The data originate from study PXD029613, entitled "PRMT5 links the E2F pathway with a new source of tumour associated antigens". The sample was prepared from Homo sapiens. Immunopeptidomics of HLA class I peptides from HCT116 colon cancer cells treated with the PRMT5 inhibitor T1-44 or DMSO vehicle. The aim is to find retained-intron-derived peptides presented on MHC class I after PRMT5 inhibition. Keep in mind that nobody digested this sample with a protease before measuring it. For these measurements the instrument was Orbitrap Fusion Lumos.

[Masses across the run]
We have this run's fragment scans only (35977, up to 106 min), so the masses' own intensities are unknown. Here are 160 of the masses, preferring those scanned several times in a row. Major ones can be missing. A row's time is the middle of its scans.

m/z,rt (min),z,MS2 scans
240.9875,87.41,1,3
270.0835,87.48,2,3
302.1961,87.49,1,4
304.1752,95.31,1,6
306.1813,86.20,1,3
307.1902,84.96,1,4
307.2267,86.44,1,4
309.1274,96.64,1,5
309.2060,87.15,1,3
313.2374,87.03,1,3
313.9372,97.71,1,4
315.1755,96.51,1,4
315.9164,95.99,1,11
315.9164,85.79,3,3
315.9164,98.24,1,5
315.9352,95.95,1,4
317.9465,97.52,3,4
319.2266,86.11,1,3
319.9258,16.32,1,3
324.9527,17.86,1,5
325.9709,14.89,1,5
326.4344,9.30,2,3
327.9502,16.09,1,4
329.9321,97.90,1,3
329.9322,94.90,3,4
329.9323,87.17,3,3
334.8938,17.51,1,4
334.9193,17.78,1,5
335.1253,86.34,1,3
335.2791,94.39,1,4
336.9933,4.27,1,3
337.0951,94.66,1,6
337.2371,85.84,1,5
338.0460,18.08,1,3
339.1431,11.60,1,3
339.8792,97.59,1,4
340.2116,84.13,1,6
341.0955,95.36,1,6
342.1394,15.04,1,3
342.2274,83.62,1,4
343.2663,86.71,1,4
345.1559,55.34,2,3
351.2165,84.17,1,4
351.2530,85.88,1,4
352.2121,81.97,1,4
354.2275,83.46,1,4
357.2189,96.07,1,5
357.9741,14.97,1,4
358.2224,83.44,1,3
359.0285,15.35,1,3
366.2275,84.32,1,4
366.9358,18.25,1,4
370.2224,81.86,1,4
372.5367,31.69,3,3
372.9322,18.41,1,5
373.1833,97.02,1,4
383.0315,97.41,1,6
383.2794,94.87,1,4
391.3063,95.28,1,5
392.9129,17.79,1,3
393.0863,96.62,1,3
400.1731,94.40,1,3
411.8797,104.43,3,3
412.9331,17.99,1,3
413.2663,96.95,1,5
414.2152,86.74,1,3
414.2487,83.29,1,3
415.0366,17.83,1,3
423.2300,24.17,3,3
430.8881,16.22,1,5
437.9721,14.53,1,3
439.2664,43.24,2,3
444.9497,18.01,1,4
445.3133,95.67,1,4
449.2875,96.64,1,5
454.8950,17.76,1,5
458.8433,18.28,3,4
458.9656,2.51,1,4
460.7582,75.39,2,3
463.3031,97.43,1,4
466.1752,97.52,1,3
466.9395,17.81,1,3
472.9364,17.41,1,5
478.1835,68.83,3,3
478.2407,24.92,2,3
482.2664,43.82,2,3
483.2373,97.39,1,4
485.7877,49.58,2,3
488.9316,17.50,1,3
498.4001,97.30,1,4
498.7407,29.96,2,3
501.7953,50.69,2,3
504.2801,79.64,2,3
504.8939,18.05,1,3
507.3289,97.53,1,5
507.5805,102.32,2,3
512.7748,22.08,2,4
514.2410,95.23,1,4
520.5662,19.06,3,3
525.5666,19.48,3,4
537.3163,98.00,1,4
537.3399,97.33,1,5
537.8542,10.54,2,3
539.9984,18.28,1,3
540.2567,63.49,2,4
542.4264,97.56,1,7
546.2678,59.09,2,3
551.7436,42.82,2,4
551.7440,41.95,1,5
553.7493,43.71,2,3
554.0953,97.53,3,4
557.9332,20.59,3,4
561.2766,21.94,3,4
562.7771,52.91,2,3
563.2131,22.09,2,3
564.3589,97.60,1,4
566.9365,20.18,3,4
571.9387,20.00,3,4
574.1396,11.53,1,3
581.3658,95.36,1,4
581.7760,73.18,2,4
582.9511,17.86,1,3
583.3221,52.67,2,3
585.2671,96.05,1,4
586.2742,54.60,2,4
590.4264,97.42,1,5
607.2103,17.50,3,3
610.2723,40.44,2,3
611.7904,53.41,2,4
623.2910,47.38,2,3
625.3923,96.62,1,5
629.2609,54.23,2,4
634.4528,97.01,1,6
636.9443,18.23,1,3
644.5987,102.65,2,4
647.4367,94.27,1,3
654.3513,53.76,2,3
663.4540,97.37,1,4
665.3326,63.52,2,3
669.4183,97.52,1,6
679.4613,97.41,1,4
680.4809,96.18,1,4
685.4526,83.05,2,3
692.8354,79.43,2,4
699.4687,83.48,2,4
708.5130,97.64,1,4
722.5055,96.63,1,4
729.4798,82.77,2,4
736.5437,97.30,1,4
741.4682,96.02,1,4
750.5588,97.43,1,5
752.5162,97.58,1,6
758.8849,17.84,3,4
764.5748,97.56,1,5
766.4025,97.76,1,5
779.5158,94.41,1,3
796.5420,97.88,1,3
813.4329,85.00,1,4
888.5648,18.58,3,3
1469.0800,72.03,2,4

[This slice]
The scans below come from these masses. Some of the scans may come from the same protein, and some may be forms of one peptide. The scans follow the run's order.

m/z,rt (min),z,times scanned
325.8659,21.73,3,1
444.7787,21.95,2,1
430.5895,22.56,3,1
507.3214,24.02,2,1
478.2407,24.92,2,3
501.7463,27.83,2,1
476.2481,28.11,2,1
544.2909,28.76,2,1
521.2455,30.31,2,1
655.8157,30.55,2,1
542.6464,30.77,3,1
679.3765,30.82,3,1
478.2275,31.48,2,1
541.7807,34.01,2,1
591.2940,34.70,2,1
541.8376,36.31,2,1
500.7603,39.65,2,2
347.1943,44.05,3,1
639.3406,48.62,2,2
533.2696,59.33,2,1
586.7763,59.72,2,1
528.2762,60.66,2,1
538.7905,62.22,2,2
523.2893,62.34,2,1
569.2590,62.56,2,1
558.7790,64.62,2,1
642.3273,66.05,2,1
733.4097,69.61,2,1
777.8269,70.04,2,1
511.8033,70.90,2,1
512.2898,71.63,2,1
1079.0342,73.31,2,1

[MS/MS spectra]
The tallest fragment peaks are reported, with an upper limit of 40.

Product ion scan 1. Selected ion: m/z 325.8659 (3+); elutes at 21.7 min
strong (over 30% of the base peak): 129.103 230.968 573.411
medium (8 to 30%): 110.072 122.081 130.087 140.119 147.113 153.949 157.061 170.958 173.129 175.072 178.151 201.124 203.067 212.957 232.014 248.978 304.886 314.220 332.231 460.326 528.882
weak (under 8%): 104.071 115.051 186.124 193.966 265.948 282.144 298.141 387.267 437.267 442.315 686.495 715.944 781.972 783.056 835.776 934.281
Peptide candidates:
  SDSLIKGKK [secure]
Protein: Prohibitin-2 (PHB2, Q99623)
Ion assignments:
| m/z | ion |
|---|---|
| 147.113 | y1+ |
| 332.231 | y3+ |
| 460.326 | y4+ |
| 573.411 | y5+ |
| 686.495 | y6+ |
| 387.267 | y7++ |
| 203.067 | b2+ |
| 129.103 | y1-H2O+ |
| 130.087 | y1-NH3+ |
| 314.220 | y3-H2O+ |
| 442.315 | y4-H2O+ |
| 175.072 | a2+ |

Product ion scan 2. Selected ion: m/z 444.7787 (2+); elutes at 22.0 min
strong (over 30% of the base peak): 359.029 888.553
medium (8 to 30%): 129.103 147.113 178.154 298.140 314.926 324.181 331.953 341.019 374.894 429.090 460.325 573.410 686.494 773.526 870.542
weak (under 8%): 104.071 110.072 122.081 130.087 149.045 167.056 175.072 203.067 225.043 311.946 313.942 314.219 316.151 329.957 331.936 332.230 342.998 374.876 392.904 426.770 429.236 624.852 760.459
Against scan 1, the neutral mass is about 87.03 Da lighter. Recurring here: scan 1's y1+, y3+, y4+, y5+ and y6+.
Peptide candidates:
  DSLIKGKK [secure]
Protein: Prohibitin-2 (PHB2, Q99623)
Ion assignments:
| m/z | ion |
|---|---|
| 147.113 | y1+ |
| 332.230 | y3+ |
| 460.325 | y4+ |
| 573.410 | y5+ |
| 686.494 | y6+ |
| 773.526 | y7+ |
| 203.067 | b2+ |
| 316.151 | b3+ |
| 429.236 | b4+ |
| 129.103 | y1-H2O+ |
| 130.087 | y1-NH3+ |
| 314.219 | y3-H2O+ |
| 298.140 | b3-H2O+ |
| 175.072 | a2+ |
| 888.553 | precursor+ |

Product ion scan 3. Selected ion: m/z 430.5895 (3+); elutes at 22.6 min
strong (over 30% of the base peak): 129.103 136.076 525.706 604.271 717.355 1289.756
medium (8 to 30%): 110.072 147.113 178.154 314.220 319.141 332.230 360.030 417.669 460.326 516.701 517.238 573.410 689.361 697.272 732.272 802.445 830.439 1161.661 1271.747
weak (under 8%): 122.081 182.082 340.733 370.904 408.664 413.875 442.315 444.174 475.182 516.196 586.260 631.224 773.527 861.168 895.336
Compared with scan 1, this peptide measures about 314.17 Da heavier. The peaks in common include scan 1's y1+, y3+, y4+ and y5+. Shifted by that mass: scan 1's b2+ to 517.238 (b5+ here).
Peptide candidates:
  TRGSDSLIKGKK [secure]
Protein: Prohibitin-2 (PHB2, Q99623)
Ion assignments:
| m/z | ion |
|---|---|
| 147.113 | y1+ |
| 332.230 | y3+ |
| 460.326 | y4+ |
| 573.410 | y5+ |
| 773.527 | y7+ |
| 517.238 | b5+ |
| 604.271 | b6+ |
| 717.355 | b7+ |
| 830.439 | b8+ |
| 129.103 | y1-H2O+ |
| 314.220 | y3-H2O+ |
| 442.315 | y4-H2O+ |
| 586.260 | b6-H2O+ |
| 689.361 | a7+ |
| 802.445 | a8+ |
| 1289.756 | precursor+ |

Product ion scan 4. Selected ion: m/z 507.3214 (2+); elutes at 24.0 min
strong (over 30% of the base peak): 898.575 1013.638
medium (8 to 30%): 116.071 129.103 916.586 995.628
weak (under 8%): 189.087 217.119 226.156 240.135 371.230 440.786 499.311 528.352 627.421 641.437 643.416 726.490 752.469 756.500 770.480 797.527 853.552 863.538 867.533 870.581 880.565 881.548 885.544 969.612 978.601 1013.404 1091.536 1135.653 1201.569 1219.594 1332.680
Peptide candidates:
  KEIKKVATP [secure]
Protein: Histone H1.0 (H1-0, P07305)
Ion assignments:
| m/z | ion |
|---|---|
| 116.071 | y1+ |
| 217.119 | y2+ |
| 643.416 | y6+ |
| 756.500 | y7+ |
| 885.544 | y8+ |
| 371.230 | b3+ |
| 627.421 | b5+ |
| 726.490 | b6+ |
| 797.527 | b7+ |
| 898.575 | b8+ |
| 867.533 | y8-H2O+ |
| 240.135 | b2-H2O+ |
| 880.565 | b8-H2O+ |
| 881.548 | b8-NH3+ |
| 440.786 | b8-H2O++ |
| 870.581 | a8+ |
| 1013.638 | precursor+ |

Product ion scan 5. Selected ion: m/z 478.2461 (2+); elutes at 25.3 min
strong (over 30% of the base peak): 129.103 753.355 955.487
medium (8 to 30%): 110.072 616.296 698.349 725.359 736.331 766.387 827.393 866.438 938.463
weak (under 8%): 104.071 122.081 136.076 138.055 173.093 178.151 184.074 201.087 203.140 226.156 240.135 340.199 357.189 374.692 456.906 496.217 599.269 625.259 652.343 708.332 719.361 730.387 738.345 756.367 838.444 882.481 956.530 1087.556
Peptide candidates:
  KEDTAAHIA [secure]
Protein: Centrosomal protein of 162 kDa (CEP162, Q5TB80)
Ion assignments:
| m/z | ion |
|---|---|
| 203.140 | y2+ |
| 340.199 | y3+ |
| 698.349 | y7+ |
| 827.393 | y8+ |
| 616.296 | b6+ |
| 753.355 | b7+ |
| 866.438 | b8+ |
| 240.135 | b2-H2O+ |
| 599.269 | b6-NH3+ |
| 736.331 | b7-NH3+ |
| 725.359 | a7+ |
| 838.444 | a8+ |
| 955.487 | precursor+ |
| 173.093 | internal TA |
| 110.072 | imm H |

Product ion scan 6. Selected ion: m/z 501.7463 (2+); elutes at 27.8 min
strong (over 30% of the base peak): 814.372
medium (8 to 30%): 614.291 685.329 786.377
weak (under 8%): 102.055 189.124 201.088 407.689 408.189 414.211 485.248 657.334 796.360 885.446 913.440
Peptide candidates:
  QREEAAEVA [secure]
Protein: HIRA-interacting protein 3 (HIRIP3, Q9BW71)
Ion assignments:
| m/z | ion |
|---|---|
| 189.124 | y2+ |
| 414.211 | b3+ |
| 614.291 | b5+ |
| 685.329 | b6+ |
| 814.372 | b7+ |
| 407.689 | b7++ |
| 913.440 | b8+ |
| 796.360 | b7-H2O+ |
| 657.334 | a6+ |
| 786.377 | a7+ |
| 885.446 | a8+ |
| 201.088 | internal EA |
| 102.055 | imm E |

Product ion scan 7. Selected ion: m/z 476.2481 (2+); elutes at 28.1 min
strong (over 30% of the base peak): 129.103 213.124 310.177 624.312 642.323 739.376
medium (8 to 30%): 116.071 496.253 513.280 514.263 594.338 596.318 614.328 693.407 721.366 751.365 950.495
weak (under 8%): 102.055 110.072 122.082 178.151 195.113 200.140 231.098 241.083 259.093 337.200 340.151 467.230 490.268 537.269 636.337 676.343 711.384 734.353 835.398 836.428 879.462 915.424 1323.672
Peptide candidates:
  EEVRQPPP [secure]
Protein: Protein Wiz (WIZ, O95785)
Ion assignments:
| m/z | ion |
|---|---|
| 116.071 | y1+ |
| 213.124 | y2+ |
| 310.177 | y3+ |
| 594.338 | y5+ |
| 693.407 | y6+ |
| 259.093 | b2+ |
| 514.263 | b4+ |
| 642.323 | b5+ |
| 739.376 | b6+ |
| 836.428 | b7+ |
| 195.113 | y2-H2O+ |
| 241.083 | b2-H2O+ |
| 340.151 | b3-H2O+ |
| 496.253 | b4-H2O+ |
| 624.312 | b5-H2O+ |
| 721.366 | b6-H2O+ |
| 102.055 | a1+ |
| 231.098 | a2+ |
| 614.328 | a5+ |
| 711.384 | a6+ |
| 513.280 | internal EVRQ |
Probably co-isolated: AKDVKFGAD (2+), giving b2+ 200.140, y5+ 537.269, y6+ 636.337, y7+ 751.365, y8+ 879.462

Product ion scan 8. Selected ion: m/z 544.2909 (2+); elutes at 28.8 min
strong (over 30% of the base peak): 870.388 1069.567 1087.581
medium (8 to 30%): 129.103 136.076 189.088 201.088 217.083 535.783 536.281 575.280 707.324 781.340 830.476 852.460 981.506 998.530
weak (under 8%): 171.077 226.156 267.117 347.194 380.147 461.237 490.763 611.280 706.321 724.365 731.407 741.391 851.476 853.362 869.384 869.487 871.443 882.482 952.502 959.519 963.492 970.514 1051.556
Peptide candidates:
  QEVDRIKEA [secure]
Protein: Kinesin-1 heavy chain (KIF5B, P33176) (or a close relative)
Ion assignments:
| m/z | ion |
|---|---|
| 347.194 | y3+ |
| 731.407 | y6+ |
| 830.476 | y7+ |
| 959.519 | y8+ |
| 741.391 | b6+ |
| 869.487 | b7+ |
| 998.530 | b8+ |
| 201.088 | y2-H2O+ |
| 611.280 | b5-NH3+ |
| 724.365 | b6-NH3+ |
| 851.476 | b7-H2O+ |
| 852.460 | b7-NH3+ |
| 981.506 | b8-NH3+ |
| 490.763 | b8-H2O++ |
| 535.783 | precursor-NH3++ |
| 1087.581 | precursor+ |
Probably co-isolated: SEYMNNKEA (2+), giving b2+ 217.083, b3+ 380.147, y4+ 461.237, y5+ 575.280, y6+ 706.321, y7+ 869.384

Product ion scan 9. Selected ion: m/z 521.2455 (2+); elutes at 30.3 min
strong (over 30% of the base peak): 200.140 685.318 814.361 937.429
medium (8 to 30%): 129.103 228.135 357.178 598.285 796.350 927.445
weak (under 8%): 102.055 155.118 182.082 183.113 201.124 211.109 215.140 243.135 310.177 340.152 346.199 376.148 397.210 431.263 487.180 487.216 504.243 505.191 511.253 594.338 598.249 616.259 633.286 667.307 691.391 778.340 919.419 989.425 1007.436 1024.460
Peptide candidates:
  NLESSNSKY [secure]
Protein: Cell division cycle protein 27 homolog (CDC27, P30260)
Ion assignments:
| m/z | ion |
|---|---|
| 182.082 | y1+ |
| 310.177 | y2+ |
| 397.210 | y3+ |
| 511.253 | y4+ |
| 598.285 | y5+ |
| 685.318 | y6+ |
| 814.361 | y7+ |
| 927.445 | y8+ |
| 228.135 | b2+ |
| 357.178 | b3+ |
| 667.307 | y6-H2O+ |
| 796.350 | y7-H2O+ |
| 211.109 | b2-NH3+ |
| 340.152 | b3-NH3+ |
| 200.140 | a2+ |
| 215.140 | internal LE-CO |
| 243.135 | internal LE |
| 376.148 | internal SSNS |
| 102.055 | imm E |

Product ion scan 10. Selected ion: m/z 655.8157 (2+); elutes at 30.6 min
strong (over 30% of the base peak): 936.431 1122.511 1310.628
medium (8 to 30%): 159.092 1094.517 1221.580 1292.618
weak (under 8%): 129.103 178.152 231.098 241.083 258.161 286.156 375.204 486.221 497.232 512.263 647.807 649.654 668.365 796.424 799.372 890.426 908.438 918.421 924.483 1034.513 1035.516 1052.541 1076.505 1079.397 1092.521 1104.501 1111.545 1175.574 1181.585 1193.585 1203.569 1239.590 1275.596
Peptide candidates:
  EEQQQRHWVA [secure]
Protein: Interferon regulatory factor 2-binding protein 1 (IRF2BP1, Q8IU81)
Ion assignments:
| m/z | ion |
|---|---|
| 375.204 | y3+ |
| 512.263 | y4+ |
| 668.365 | y5+ |
| 796.424 | y6+ |
| 924.483 | y7+ |
| 1052.541 | y8+ |
| 1181.585 | y9+ |
| 799.372 | b6+ |
| 936.431 | b7+ |
| 1122.511 | b8+ |
| 1221.580 | b9+ |
| 1035.516 | y8-NH3+ |
| 241.083 | b2-H2O+ |
| 918.421 | b7-H2O+ |
| 1104.501 | b8-H2O+ |
| 1203.569 | b9-H2O+ |
| 231.098 | a2+ |
| 908.438 | a7+ |
| 1094.517 | a8+ |
| 1193.585 | a9+ |
| 1310.628 | precursor+ |
| 258.161 | internal WV-CO |
| 286.156 | internal WV |
| 159.092 | imm W |

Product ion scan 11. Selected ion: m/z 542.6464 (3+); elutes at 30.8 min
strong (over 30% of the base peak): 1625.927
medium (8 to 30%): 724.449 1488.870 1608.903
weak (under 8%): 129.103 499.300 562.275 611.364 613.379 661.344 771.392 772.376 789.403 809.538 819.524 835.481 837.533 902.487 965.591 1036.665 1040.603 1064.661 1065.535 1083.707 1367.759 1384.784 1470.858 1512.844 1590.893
Peptide candidates:
  IQRTPKIQVYSRH [secure]
Protein: Beta-2-microglobulin (B2M, P61769)
Ion assignments:
| m/z | ion |
|---|---|
| 562.275 | y4+ |
| 661.344 | y5+ |
| 789.403 | y6+ |
| 902.487 | y7+ |
| 1384.784 | y11+ |
| 1512.844 | y12+ |
| 499.300 | b4+ |
| 724.449 | b6+ |
| 837.533 | b7+ |
| 965.591 | b8+ |
| 1064.661 | b9+ |
| 1470.858 | b12+ |
| 771.392 | y6-H2O+ |
| 772.376 | y6-NH3+ |
| 1367.759 | y11-NH3+ |
| 819.524 | b7-H2O+ |
| 809.538 | a7+ |
| 1036.665 | a9+ |
| 1625.927 | precursor+ |

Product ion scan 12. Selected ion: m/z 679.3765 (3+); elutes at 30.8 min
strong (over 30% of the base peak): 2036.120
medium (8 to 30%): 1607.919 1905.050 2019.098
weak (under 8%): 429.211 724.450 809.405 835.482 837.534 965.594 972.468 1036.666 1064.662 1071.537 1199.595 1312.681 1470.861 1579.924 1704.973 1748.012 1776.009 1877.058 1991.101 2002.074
Against scan 11, this peptide measures about 410.19 Da heavier. Shared peaks include scan 11's b6+, b7+, b8+, b9+ and b12+. Shifted by that mass: that scan's y4+ to 972.468 (y8+ here), y5+ to 1071.537 (y9+ here), y6+ to 1199.595 (y10+ here), y7+ to 1312.681 (y11+ here).
Peptide candidates:
  IQRTPKIQVYSRHPAEN-[Amidated] [secure]
Protein: Beta-2-microglobulin (B2M, P61769)
Ion assignments:
| m/z | ion |
|---|---|
| 429.211 | y4+ |
| 809.405 | y7+ |
| 972.468 | y8+ |
| 1071.537 | y9+ |
| 1199.595 | y10+ |
| 1312.681 | y11+ |
| 724.450 | b6+ |
| 837.534 | b7+ |
| 965.594 | b8+ |
| 1064.662 | b9+ |
| 1470.861 | b12+ |
| 1607.919 | b13+ |
| 1704.973 | b14+ |
| 1776.009 | b15+ |
| 1905.050 | b16+ |
| 1036.666 | a9+ |
| 1579.924 | a13+ |
| 1748.012 | a15+ |
| 1877.058 | a16+ |
| 2036.120 | precursor+ |

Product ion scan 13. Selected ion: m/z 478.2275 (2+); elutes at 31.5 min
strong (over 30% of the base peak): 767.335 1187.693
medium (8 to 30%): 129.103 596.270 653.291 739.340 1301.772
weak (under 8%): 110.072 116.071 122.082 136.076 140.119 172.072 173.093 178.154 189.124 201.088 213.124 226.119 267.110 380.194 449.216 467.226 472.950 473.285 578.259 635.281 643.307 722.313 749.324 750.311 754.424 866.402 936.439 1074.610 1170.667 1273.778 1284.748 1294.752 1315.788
Peptide candidates:
  HEISEGNVA [secure]
Protein: SWI/SNF complex subunit SMARCC1 (SMARCC1, Q92922)
Ion assignments:
| m/z | ion |
|---|---|
| 189.124 | y2+ |
| 267.110 | b2+ |
| 380.194 | b3+ |
| 467.226 | b4+ |
| 596.270 | b5+ |
| 653.291 | b6+ |
| 767.335 | b7+ |
| 866.402 | b8+ |
| 449.216 | b4-H2O+ |
| 578.259 | b5-H2O+ |
| 635.281 | b6-H2O+ |
| 749.324 | b7-H2O+ |
| 750.311 | b7-NH3+ |
| 739.340 | a7+ |
| 172.072 | internal GN |
| 110.072 | imm H |

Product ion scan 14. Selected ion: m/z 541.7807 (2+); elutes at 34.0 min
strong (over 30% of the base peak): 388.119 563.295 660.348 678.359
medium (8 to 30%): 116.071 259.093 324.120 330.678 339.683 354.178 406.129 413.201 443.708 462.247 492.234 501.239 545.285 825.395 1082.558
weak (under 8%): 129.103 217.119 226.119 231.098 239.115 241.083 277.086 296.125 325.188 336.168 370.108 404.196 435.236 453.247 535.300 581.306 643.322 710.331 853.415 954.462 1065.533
Peptide candidates:
  KTSDKPLMY [probable]
Protein: Ubinuclein-2 (UBN2, Q6ZU65)
Ion assignments:
| m/z | ion |
|---|---|
| 853.415 | y7+ |
| 954.462 | y8+ |
| 1082.558 | precursor+ |
Probably co-isolated: EEM[Oxidation]PQVHTP (2+), giving y1+ 116.071, y2+ 217.119, b2+ 259.093, y3+ 354.178, b3+ 406.129, y4+ 453.247, y5+ 581.306, y6+ 678.359, y7+ 825.395

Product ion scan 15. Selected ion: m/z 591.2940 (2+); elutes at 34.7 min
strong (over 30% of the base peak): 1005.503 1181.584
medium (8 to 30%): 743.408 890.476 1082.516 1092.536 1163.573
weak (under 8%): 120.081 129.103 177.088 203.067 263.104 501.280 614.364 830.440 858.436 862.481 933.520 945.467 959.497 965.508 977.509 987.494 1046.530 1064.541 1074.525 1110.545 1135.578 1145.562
Peptide candidates:
  SERKIEFDSA [secure]
Protein: Dolichyl-diphosphooligosaccharide--protein glycosyltransferase subunit 2 (RPN2, P04844)
Ion assignments:
| m/z | ion |
|---|---|
| 177.088 | y2+ |
| 965.508 | y8+ |
| 501.280 | b4+ |
| 614.364 | b5+ |
| 743.408 | b6+ |
| 890.476 | b7+ |
| 1005.503 | b8+ |
| 1092.536 | b9+ |
| 987.494 | b8-H2O+ |
| 1074.525 | b9-H2O+ |
| 862.481 | a7+ |
| 977.509 | a8+ |
| 1064.541 | a9+ |
| 1181.584 | precursor+ |
| 120.081 | imm F |

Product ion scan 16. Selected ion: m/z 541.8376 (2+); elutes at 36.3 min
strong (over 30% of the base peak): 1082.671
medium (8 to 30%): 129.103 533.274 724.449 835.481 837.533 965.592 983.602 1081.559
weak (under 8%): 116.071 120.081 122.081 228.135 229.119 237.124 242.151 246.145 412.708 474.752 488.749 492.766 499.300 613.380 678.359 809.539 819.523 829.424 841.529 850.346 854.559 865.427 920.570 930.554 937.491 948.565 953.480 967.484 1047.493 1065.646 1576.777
Against scan 11, the neutral mass is about 543.26 Da lighter. The peaks in common include scan 11's b4+, b6+, b7+ and b8+. Moved by the same mass: that scan's y6+ to 246.145 (y2+ here), y11+ to 841.529 (y7+ here).
Peptide candidates:
  IQRTPKIQV [secure]
Protein: Beta-2-microglobulin (B2M, P61769)
Ion assignments:
| m/z | ion |
|---|---|
| 246.145 | y2+ |
| 841.529 | y7+ |
| 242.151 | b2+ |
| 499.300 | b4+ |
| 724.449 | b6+ |
| 837.533 | b7+ |
| 965.592 | b8+ |
| 228.135 | y2-H2O+ |
| 229.119 | y2-NH3+ |
| 819.523 | b7-H2O+ |
| 948.565 | b8-NH3+ |
| 809.539 | a7+ |
| 1082.671 | precursor+ |

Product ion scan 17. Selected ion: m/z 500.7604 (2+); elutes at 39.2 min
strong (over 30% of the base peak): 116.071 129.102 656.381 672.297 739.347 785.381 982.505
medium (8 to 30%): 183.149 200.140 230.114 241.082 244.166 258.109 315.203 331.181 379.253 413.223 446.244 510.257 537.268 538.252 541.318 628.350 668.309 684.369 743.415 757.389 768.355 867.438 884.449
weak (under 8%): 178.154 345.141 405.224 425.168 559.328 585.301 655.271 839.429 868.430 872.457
Peptide candidates:
  QESPIMAKP [secure]
Protein: ADP-ribosylation factor GTPase-activating protein 3 (ARFGAP3, Q9NP61)
Ion assignments:
| m/z | ion |
|---|---|
| 116.071 | y1+ |
| 244.166 | y2+ |
| 315.203 | y3+ |
| 446.244 | y4+ |
| 559.328 | y5+ |
| 656.381 | y6+ |
| 743.415 | y7+ |
| 872.457 | y8+ |
| 258.109 | b2+ |
| 345.141 | b3+ |
| 241.082 | b2-NH3+ |
| 425.168 | b4-NH3+ |
| 537.268 | b5-H2O+ |
| 538.252 | b5-NH3+ |
| 668.309 | b6-H2O+ |
| 739.347 | b7-H2O+ |
| 867.438 | b8-H2O+ |
| 868.430 | b8-NH3+ |
| 230.114 | a2+ |
| 200.140 | internal AK |
| 331.181 | internal MAK |
| 413.223 | internal PIMA |
| 541.318 | internal PIMAK |

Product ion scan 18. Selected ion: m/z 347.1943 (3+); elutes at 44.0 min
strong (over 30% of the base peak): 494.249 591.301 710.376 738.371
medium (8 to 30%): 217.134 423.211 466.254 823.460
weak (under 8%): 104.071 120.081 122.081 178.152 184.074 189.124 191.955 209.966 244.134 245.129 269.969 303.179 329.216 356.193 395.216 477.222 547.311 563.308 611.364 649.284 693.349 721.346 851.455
Peptide candidates:
  REHAPFLVA [secure]
Protein: Patatin-like phospholipase domain-containing protein 2 (PNPLA2, Q96AD5)
Ion assignments:
| m/z | ion |
|---|---|
| 189.124 | y2+ |
| 423.211 | b3+ |
| 494.249 | b4+ |
| 591.301 | b5+ |
| 738.371 | b6+ |
| 851.455 | b7+ |
| 477.222 | b4-NH3+ |
| 721.346 | b6-NH3+ |
| 395.216 | a3+ |
| 466.254 | a4+ |
| 563.308 | a5+ |
| 710.376 | a6+ |
| 823.460 | a7+ |
| 217.134 | internal PF-CO |
| 245.129 | internal PF |
| 120.081 | imm F |

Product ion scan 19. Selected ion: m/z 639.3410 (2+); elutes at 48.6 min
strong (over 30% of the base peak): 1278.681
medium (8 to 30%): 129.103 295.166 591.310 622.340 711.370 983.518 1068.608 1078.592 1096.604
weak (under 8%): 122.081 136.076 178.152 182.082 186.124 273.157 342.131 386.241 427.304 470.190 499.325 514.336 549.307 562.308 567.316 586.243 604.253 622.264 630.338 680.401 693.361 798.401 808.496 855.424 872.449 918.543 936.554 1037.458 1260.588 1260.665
Peptide candidates:
  [Gln->pyro-Glu]-QTEQKLSGKLY [secure]
Protein: Kinesin-1 heavy chain (KIF5B, P33176)
Ion assignments:
| m/z | ion |
|---|---|
| 182.082 | y1+ |
| 295.166 | y2+ |
| 567.316 | y5+ |
| 680.401 | y6+ |
| 808.496 | y7+ |
| 936.554 | y8+ |
| 342.131 | b3+ |
| 470.190 | b4+ |
| 711.370 | b6+ |
| 798.401 | b7+ |
| 855.424 | b8+ |
| 983.518 | b9+ |
| 1096.604 | b10+ |
| 549.307 | y5-H2O+ |
| 918.543 | y8-H2O+ |
| 693.361 | b6-H2O+ |
| 1078.592 | b10-H2O+ |
| 1068.608 | a10+ |
| 630.338 | precursor-H2O++ |
| 273.157 | internal SGK |
| 386.241 | internal KLSG |
| 136.076 | imm Y |

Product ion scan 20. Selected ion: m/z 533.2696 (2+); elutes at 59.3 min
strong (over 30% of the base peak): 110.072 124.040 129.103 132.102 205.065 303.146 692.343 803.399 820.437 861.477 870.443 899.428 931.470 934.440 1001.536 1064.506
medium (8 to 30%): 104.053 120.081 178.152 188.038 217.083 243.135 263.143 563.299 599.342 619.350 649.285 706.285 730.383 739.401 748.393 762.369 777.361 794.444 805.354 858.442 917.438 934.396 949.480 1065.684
Peptide candidates:
  GM[Oxidation]LEKIDMI [secure]
Protein: RNA-binding protein 12 (RBM12, Q9NTZ6)
Ion assignments:
| m/z | ion |
|---|---|
| 132.102 | y1+ |
| 263.143 | y2+ |
| 619.350 | y5+ |
| 748.393 | y6+ |
| 861.477 | y7+ |
| 205.065 | b2+ |
| 803.399 | b7+ |
| 934.440 | b8+ |
| 730.383 | y6-H2O+ |
| 739.401 | b7-CH4SO+ |
| 870.443 | b8-CH4SO+ |
| 104.053 | imm M |
Probably co-isolated: DEKEFIHF (2+), giving y2+ 303.146, y4+ 563.299, b5+ 649.285, y5+ 692.343, b6+ 762.369, y6+ 820.437, b7+ 899.428, y7+ 949.480

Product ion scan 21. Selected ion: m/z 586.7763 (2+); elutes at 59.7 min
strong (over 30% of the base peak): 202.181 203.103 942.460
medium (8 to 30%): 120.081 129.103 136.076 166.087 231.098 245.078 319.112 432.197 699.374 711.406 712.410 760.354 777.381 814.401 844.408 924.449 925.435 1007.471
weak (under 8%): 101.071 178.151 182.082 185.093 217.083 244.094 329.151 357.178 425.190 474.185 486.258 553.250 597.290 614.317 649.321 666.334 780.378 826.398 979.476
Peptide candidates:
  TEQDLKEYF [secure]
Protein: TAR DNA-binding protein 43 (TARDBP, Q13148)
Ion assignments:
| m/z | ion |
|---|---|
| 166.087 | y1+ |
| 329.151 | y2+ |
| 699.374 | y5+ |
| 814.401 | y6+ |
| 942.460 | y7+ |
| 231.098 | b2+ |
| 474.185 | b4+ |
| 844.408 | b7+ |
| 1007.471 | b8+ |
| 924.449 | y7-H2O+ |
| 925.435 | y7-NH3+ |
| 826.398 | b7-H2O+ |
| 203.103 | a2+ |
| 979.476 | a8+ |
| 244.094 | internal QD |
| 357.178 | internal QDL |
| 486.258 | internal DLKE |
| 101.071 | imm Q |
| 120.081 | imm F |
| 136.076 | imm Y |

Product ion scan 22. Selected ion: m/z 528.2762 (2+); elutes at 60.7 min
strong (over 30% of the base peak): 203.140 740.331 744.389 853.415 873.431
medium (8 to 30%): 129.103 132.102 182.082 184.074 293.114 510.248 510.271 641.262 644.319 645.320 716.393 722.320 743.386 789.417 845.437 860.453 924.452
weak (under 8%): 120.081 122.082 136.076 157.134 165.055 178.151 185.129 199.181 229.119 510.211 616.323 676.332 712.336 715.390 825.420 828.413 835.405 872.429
Peptide candidates:
  KM[Oxidation]YDSVLAL [secure]
Protein: Claudin-7 (CLDN7, O95471)
Ion assignments:
| m/z | ion |
|---|---|
| 132.102 | y1+ |
| 203.140 | y2+ |
| 641.262 | b5+ |
| 740.331 | b6+ |
| 853.415 | b7+ |
| 924.452 | b8+ |
| 185.129 | y2-H2O+ |
| 676.332 | b6-CH4SO+ |
| 722.320 | b6-H2O+ |
| 789.417 | b7-CH4SO+ |
| 835.405 | b7-H2O+ |
| 860.453 | b8-CH4SO+ |
| 712.336 | a6+ |
| 825.420 | a7+ |
| 136.076 | imm Y |

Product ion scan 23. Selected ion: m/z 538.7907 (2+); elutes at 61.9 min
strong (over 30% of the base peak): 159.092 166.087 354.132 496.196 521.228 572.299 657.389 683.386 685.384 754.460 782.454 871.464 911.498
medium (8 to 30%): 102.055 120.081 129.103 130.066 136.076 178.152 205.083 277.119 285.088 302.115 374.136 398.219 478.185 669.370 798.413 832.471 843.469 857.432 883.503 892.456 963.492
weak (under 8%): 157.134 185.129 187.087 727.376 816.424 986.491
Peptide candidates:
  IADRLNVEF [secure]
Protein: Ribose-phosphate pyrophosphokinase 2 (PRPS2, P11908)
Ion assignments:
| m/z | ion |
|---|---|
| 166.087 | y1+ |
| 892.456 | y7+ |
| 963.492 | y8+ |
| 185.129 | b2+ |
| 683.386 | b6+ |
| 782.454 | b7+ |
| 911.498 | b8+ |
| 277.119 | y2-H2O+ |
| 157.134 | a2+ |
| 754.460 | a7+ |
| 883.503 | a8+ |
| 102.055 | imm E |
| 120.081 | imm F |

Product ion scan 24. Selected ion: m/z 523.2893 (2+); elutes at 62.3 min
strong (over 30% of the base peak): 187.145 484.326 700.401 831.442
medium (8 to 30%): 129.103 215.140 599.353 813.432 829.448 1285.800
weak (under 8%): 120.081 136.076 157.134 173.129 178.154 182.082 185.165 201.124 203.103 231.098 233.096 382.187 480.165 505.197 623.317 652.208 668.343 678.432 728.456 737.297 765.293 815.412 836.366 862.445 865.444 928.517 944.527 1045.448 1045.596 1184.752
Peptide candidates:
  TLMTDPVRL [secure]
Protein: Ubiquitin conjugation factor E4 B (UBE4B, O95155)
Ion assignments:
| m/z | ion |
|---|---|
| 484.326 | y4+ |
| 599.353 | y5+ |
| 700.401 | y6+ |
| 831.442 | y7+ |
| 944.527 | y8+ |
| 215.140 | b2+ |
| 813.432 | y7-H2O+ |
| 187.145 | a2+ |
| 233.096 | internal MT |

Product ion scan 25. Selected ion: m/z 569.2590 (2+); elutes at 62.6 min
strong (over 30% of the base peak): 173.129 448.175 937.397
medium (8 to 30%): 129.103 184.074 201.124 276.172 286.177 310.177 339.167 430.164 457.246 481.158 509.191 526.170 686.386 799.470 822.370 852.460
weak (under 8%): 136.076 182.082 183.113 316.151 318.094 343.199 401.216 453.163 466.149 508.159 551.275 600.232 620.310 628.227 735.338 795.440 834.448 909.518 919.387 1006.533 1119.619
Peptide candidates:
  SLDSDYFKY [secure]
Protein: Ubiquitin conjugation factor E4 B (UBE4B, O95155)
Ion assignments:
| m/z | ion |
|---|---|
| 182.082 | y1+ |
| 310.177 | y2+ |
| 457.246 | y3+ |
| 620.310 | y4+ |
| 735.338 | y5+ |
| 822.370 | y6+ |
| 937.397 | y7+ |
| 201.124 | b2+ |
| 316.151 | b3+ |
| 919.387 | y7-H2O+ |
| 183.113 | b2-H2O+ |
| 173.129 | a2+ |
| 276.172 | internal FK |
| 318.094 | internal DSD |
| 481.158 | internal DSDY |
| 136.076 | imm Y |

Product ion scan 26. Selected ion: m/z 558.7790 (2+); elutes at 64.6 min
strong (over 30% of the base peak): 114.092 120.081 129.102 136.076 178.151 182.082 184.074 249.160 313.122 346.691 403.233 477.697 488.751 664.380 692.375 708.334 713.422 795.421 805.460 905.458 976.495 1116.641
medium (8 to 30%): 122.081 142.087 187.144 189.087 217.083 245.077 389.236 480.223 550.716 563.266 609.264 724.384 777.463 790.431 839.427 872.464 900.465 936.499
Peptide candidates: no reliable match

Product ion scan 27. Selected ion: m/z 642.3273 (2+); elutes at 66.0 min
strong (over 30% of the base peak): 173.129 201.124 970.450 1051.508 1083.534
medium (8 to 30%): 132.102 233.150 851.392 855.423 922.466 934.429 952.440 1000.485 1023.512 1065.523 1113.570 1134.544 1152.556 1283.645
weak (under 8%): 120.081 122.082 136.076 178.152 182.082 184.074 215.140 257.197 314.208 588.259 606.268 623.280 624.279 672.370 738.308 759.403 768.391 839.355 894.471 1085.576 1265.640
Peptide candidates:
  SLLDSRSYETL [secure]
Protein: ER membrane protein complex subunit 8 (EMC8, O43402)
Ion assignments:
| m/z | ion |
|---|---|
| 132.102 | y1+ |
| 233.150 | y2+ |
| 768.391 | y6+ |
| 855.423 | y7+ |
| 970.450 | y8+ |
| 1083.534 | y9+ |
| 201.124 | b2+ |
| 314.208 | b3+ |
| 672.370 | b6+ |
| 759.403 | b7+ |
| 922.466 | b8+ |
| 1051.508 | b9+ |
| 1152.556 | b10+ |
| 215.140 | y2-H2O+ |
| 952.440 | y8-H2O+ |
| 1065.523 | y9-H2O+ |
| 1134.544 | b10-H2O+ |
| 173.129 | a2+ |
| 894.471 | a8+ |
| 1023.512 | a9+ |
| 1283.645 | precursor+ |
| 136.076 | imm Y |

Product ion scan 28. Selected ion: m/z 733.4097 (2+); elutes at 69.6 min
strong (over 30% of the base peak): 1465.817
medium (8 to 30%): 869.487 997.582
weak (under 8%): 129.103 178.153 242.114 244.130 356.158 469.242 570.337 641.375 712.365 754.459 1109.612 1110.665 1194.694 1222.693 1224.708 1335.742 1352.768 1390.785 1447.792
Peptide candidates:
  [Acetyl]-AQNLKDLAGRLPAG [secure]
Protein: Prohibitin-2 (PHB2, Q99623)
Ion assignments:
| m/z | ion |
|---|---|
| 244.130 | y3+ |
| 570.337 | y6+ |
| 641.375 | y7+ |
| 754.459 | y8+ |
| 869.487 | y9+ |
| 997.582 | y10+ |
| 1110.665 | y11+ |
| 1224.708 | y12+ |
| 1352.768 | y13+ |
| 242.114 | b2+ |
| 356.158 | b3+ |
| 469.242 | b4+ |
| 712.365 | b6+ |
| 1109.612 | b10+ |
| 1222.693 | b11+ |
| 1390.785 | b13+ |
| 1335.742 | y13-NH3+ |
| 1194.694 | a11+ |
| 1465.817 | precursor+ |

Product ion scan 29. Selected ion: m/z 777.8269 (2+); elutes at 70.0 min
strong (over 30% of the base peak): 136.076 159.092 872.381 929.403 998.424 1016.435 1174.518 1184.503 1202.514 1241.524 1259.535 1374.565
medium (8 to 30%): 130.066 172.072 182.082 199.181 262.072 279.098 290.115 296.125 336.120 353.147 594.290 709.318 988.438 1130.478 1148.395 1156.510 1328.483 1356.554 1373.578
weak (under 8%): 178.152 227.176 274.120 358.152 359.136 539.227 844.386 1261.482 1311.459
Peptide candidates:
  LLDDHDYGSWGNY [secure]
Protein: Prostate androgen-regulated mucin-like protein 1 (PARM1, Q6UWI2)
Ion assignments:
| m/z | ion |
|---|---|
| 182.082 | y1+ |
| 296.125 | y2+ |
| 353.147 | y3+ |
| 539.227 | y4+ |
| 1328.483 | y11+ |
| 227.176 | b2+ |
| 594.290 | b5+ |
| 709.318 | b6+ |
| 872.381 | b7+ |
| 929.403 | b8+ |
| 1016.435 | b9+ |
| 1202.514 | b10+ |
| 1259.535 | b11+ |
| 1373.578 | b12+ |
| 279.098 | y2-NH3+ |
| 336.120 | y3-NH3+ |
| 1311.459 | y11-NH3+ |
| 998.424 | b9-H2O+ |
| 1184.503 | b10-H2O+ |
| 1241.524 | b11-H2O+ |
| 1356.554 | b12-NH3+ |
| 199.181 | a2+ |
| 844.386 | a7+ |
| 988.438 | a9+ |
| 1174.518 | a10+ |
| 172.072 | internal GN |
| 274.120 | internal SW |
| 358.152 | internal WGN |
| 136.076 | imm Y |
| 159.092 | imm W |

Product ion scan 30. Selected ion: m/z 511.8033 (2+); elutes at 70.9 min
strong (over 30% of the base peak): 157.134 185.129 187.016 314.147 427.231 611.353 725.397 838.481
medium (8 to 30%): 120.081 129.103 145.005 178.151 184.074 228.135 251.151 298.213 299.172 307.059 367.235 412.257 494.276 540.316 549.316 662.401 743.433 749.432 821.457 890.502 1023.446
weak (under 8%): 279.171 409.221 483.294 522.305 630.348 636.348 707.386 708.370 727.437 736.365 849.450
Peptide candidates:
  ALLNAILHSA [secure]
Protein: Nucleolar protein 11 (NOL11, Q9H8H0)
Ion assignments:
| m/z | ion |
|---|---|
| 314.147 | y3+ |
| 427.231 | y4+ |
| 540.316 | y5+ |
| 611.353 | y6+ |
| 725.397 | y7+ |
| 838.481 | y8+ |
| 185.129 | b2+ |
| 298.213 | b3+ |
| 412.257 | b4+ |
| 483.294 | b5+ |
| 409.221 | y4-H2O+ |
| 522.305 | y5-H2O+ |
| 707.386 | y7-H2O+ |
| 708.370 | y7-NH3+ |
| 821.457 | y8-NH3+ |
| 157.134 | a2+ |
| 228.135 | internal LN |
| 251.151 | internal LH |
| 299.172 | internal LNA |

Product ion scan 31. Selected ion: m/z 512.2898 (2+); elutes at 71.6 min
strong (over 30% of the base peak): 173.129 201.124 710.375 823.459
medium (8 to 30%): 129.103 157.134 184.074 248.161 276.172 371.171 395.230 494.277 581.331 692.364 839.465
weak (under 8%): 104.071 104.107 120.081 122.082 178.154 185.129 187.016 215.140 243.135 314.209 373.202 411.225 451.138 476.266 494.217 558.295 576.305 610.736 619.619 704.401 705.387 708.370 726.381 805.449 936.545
Peptide candidates:
  SLLESVFKT [secure]
Protein: Unconventional myosin-Ie (MYO1E, Q12965)
Ion assignments:
| m/z | ion |
|---|---|
| 248.161 | y2+ |
| 395.230 | y3+ |
| 581.331 | y5+ |
| 710.375 | y6+ |
| 823.459 | y7+ |
| 936.545 | y8+ |
| 201.124 | b2+ |
| 314.209 | b3+ |
| 692.364 | y6-H2O+ |
| 805.449 | y7-H2O+ |
| 173.129 | a2+ |
| 215.140 | internal LE-CO |
| 243.135 | internal LE |
| 276.172 | internal FK |
| 120.081 | imm F |

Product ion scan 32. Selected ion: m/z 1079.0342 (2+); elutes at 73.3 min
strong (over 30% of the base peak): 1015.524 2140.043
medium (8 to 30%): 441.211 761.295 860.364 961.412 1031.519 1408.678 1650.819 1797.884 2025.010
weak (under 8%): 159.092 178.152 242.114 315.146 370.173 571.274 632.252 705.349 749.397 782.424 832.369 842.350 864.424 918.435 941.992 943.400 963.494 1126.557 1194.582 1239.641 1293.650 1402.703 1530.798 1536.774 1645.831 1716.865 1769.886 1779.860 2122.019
Peptide candidates:
  [Acetyl]-AQQAADKYLYVDKNFINN [secure]
Protein: Myosin-9 (MYH9, P35579)
Ion assignments:
| m/z | ion |
|---|---|
| 749.397 | y6+ |
| 864.424 | y7+ |
| 963.494 | y8+ |
| 1126.557 | y9+ |
| 1239.641 | y10+ |
| 1402.703 | y11+ |
| 1530.798 | y12+ |
| 1645.831 | y13+ |
| 1716.865 | y14+ |
| 242.114 | b2+ |
| 370.173 | b3+ |
| 441.211 | b4+ |
| 918.435 | b8+ |
| 1031.519 | b9+ |
| 1194.582 | b10+ |
| 1293.650 | b11+ |
| 1408.678 | b12+ |
| 1536.774 | b13+ |
| 1650.819 | b14+ |
| 1797.884 | b15+ |
| 2025.010 | b17+ |
| 1769.886 | y15-H2O+ |
| 1779.860 | b15-H2O+ |

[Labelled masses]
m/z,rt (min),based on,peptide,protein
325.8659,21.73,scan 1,SDSLIKGKK,PHB2
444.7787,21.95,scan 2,DSLIKGKK,PHB2
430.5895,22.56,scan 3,TRGSDSLIKGKK,PHB2
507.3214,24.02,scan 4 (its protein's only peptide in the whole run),KEIKKVATP,H1-0 (rests on one peptide)
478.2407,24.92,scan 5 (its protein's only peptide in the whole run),KEDTAAHIA,CEP162 (rests on one peptide)
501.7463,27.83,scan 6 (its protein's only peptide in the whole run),QREEAAEVA,HIRIP3 (rests on one peptide)
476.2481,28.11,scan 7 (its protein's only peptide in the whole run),EEVRQPPP,WIZ (rests on one peptide)
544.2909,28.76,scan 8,QEVDRIKEA,KIF5B (or a close relative)
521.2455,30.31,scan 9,NLESSNSKY,CDC27
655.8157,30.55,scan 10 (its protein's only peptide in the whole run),EEQQQRHWVA,IRF2BP1 (rests on one peptide)
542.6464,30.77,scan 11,IQRTPKIQVYSRH,B2M
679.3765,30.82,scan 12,IQRTPKIQVYSRHPAEN-[Amidated],B2M
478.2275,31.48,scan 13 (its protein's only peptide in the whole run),HEISEGNVA,SMARCC1 (rests on one peptide)
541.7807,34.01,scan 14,KTSDKPLMY,UBN2
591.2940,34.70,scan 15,SERKIEFDSA,RPN2
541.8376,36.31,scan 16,IQRTPKIQV,B2M
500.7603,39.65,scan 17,QESPIMAKP,ARFGAP3
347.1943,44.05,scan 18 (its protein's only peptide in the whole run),REHAPFLVA,PNPLA2 (rests on one peptide)
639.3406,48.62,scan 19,[Gln->pyro-Glu]-QTEQKLSGKLY,KIF5B
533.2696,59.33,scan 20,GM[Oxidation]LEKIDMI,RBM12
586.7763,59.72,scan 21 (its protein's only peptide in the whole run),TEQDLKEYF,TARDBP (rests on one peptide)
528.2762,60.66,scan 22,KM[Oxidation]YDSVLAL,CLDN7
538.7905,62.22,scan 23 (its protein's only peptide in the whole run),IADRLNVEF,PRPS2 (rests on one peptide)
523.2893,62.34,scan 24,TLMTDPVRL,UBE4B
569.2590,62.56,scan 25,SLDSDYFKY,UBE4B
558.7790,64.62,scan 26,no label,-
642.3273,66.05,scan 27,SLLDSRSYETL,EMC8
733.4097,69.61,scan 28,[Acetyl]-AQNLKDLAGRLPAG,PHB2
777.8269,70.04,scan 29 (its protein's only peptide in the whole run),LLDDHDYGSWGNY,PARM1 (rests on one peptide)
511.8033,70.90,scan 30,ALLNAILHSA,NOL11
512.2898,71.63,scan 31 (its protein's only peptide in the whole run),SLLESVFKT,MYO1E (rests on one peptide)
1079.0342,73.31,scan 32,[Acetyl]-AQQAADKYLYVDKNFINN,MYH9

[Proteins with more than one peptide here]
- Scans 1, 2, 3 and 28: 4 peptides of Prohibitin-2 (PHB2, Q99623). These scans cover residues 2-15 and 288-299 of its 299 residues.
- Scans 8 and 19: 2 peptides of Kinesin-1 heavy chain (KIF5B, P33176). These scans cover residues 218-228 and 897-905 of its 963 residues. 1 of the peptides could also come from a close relative.
- Scans 11, 12 and 16: 3 peptides of Beta-2-microglobulin (B2M, P61769). These scans cover residues 21-37 of its 119 residues.
- Scans 24 and 25: 2 peptides of Ubiquitin conjugation factor E4 B (UBE4B, O95155). These scans cover residues 535-543 and 1239-1247 of its 1302 residues.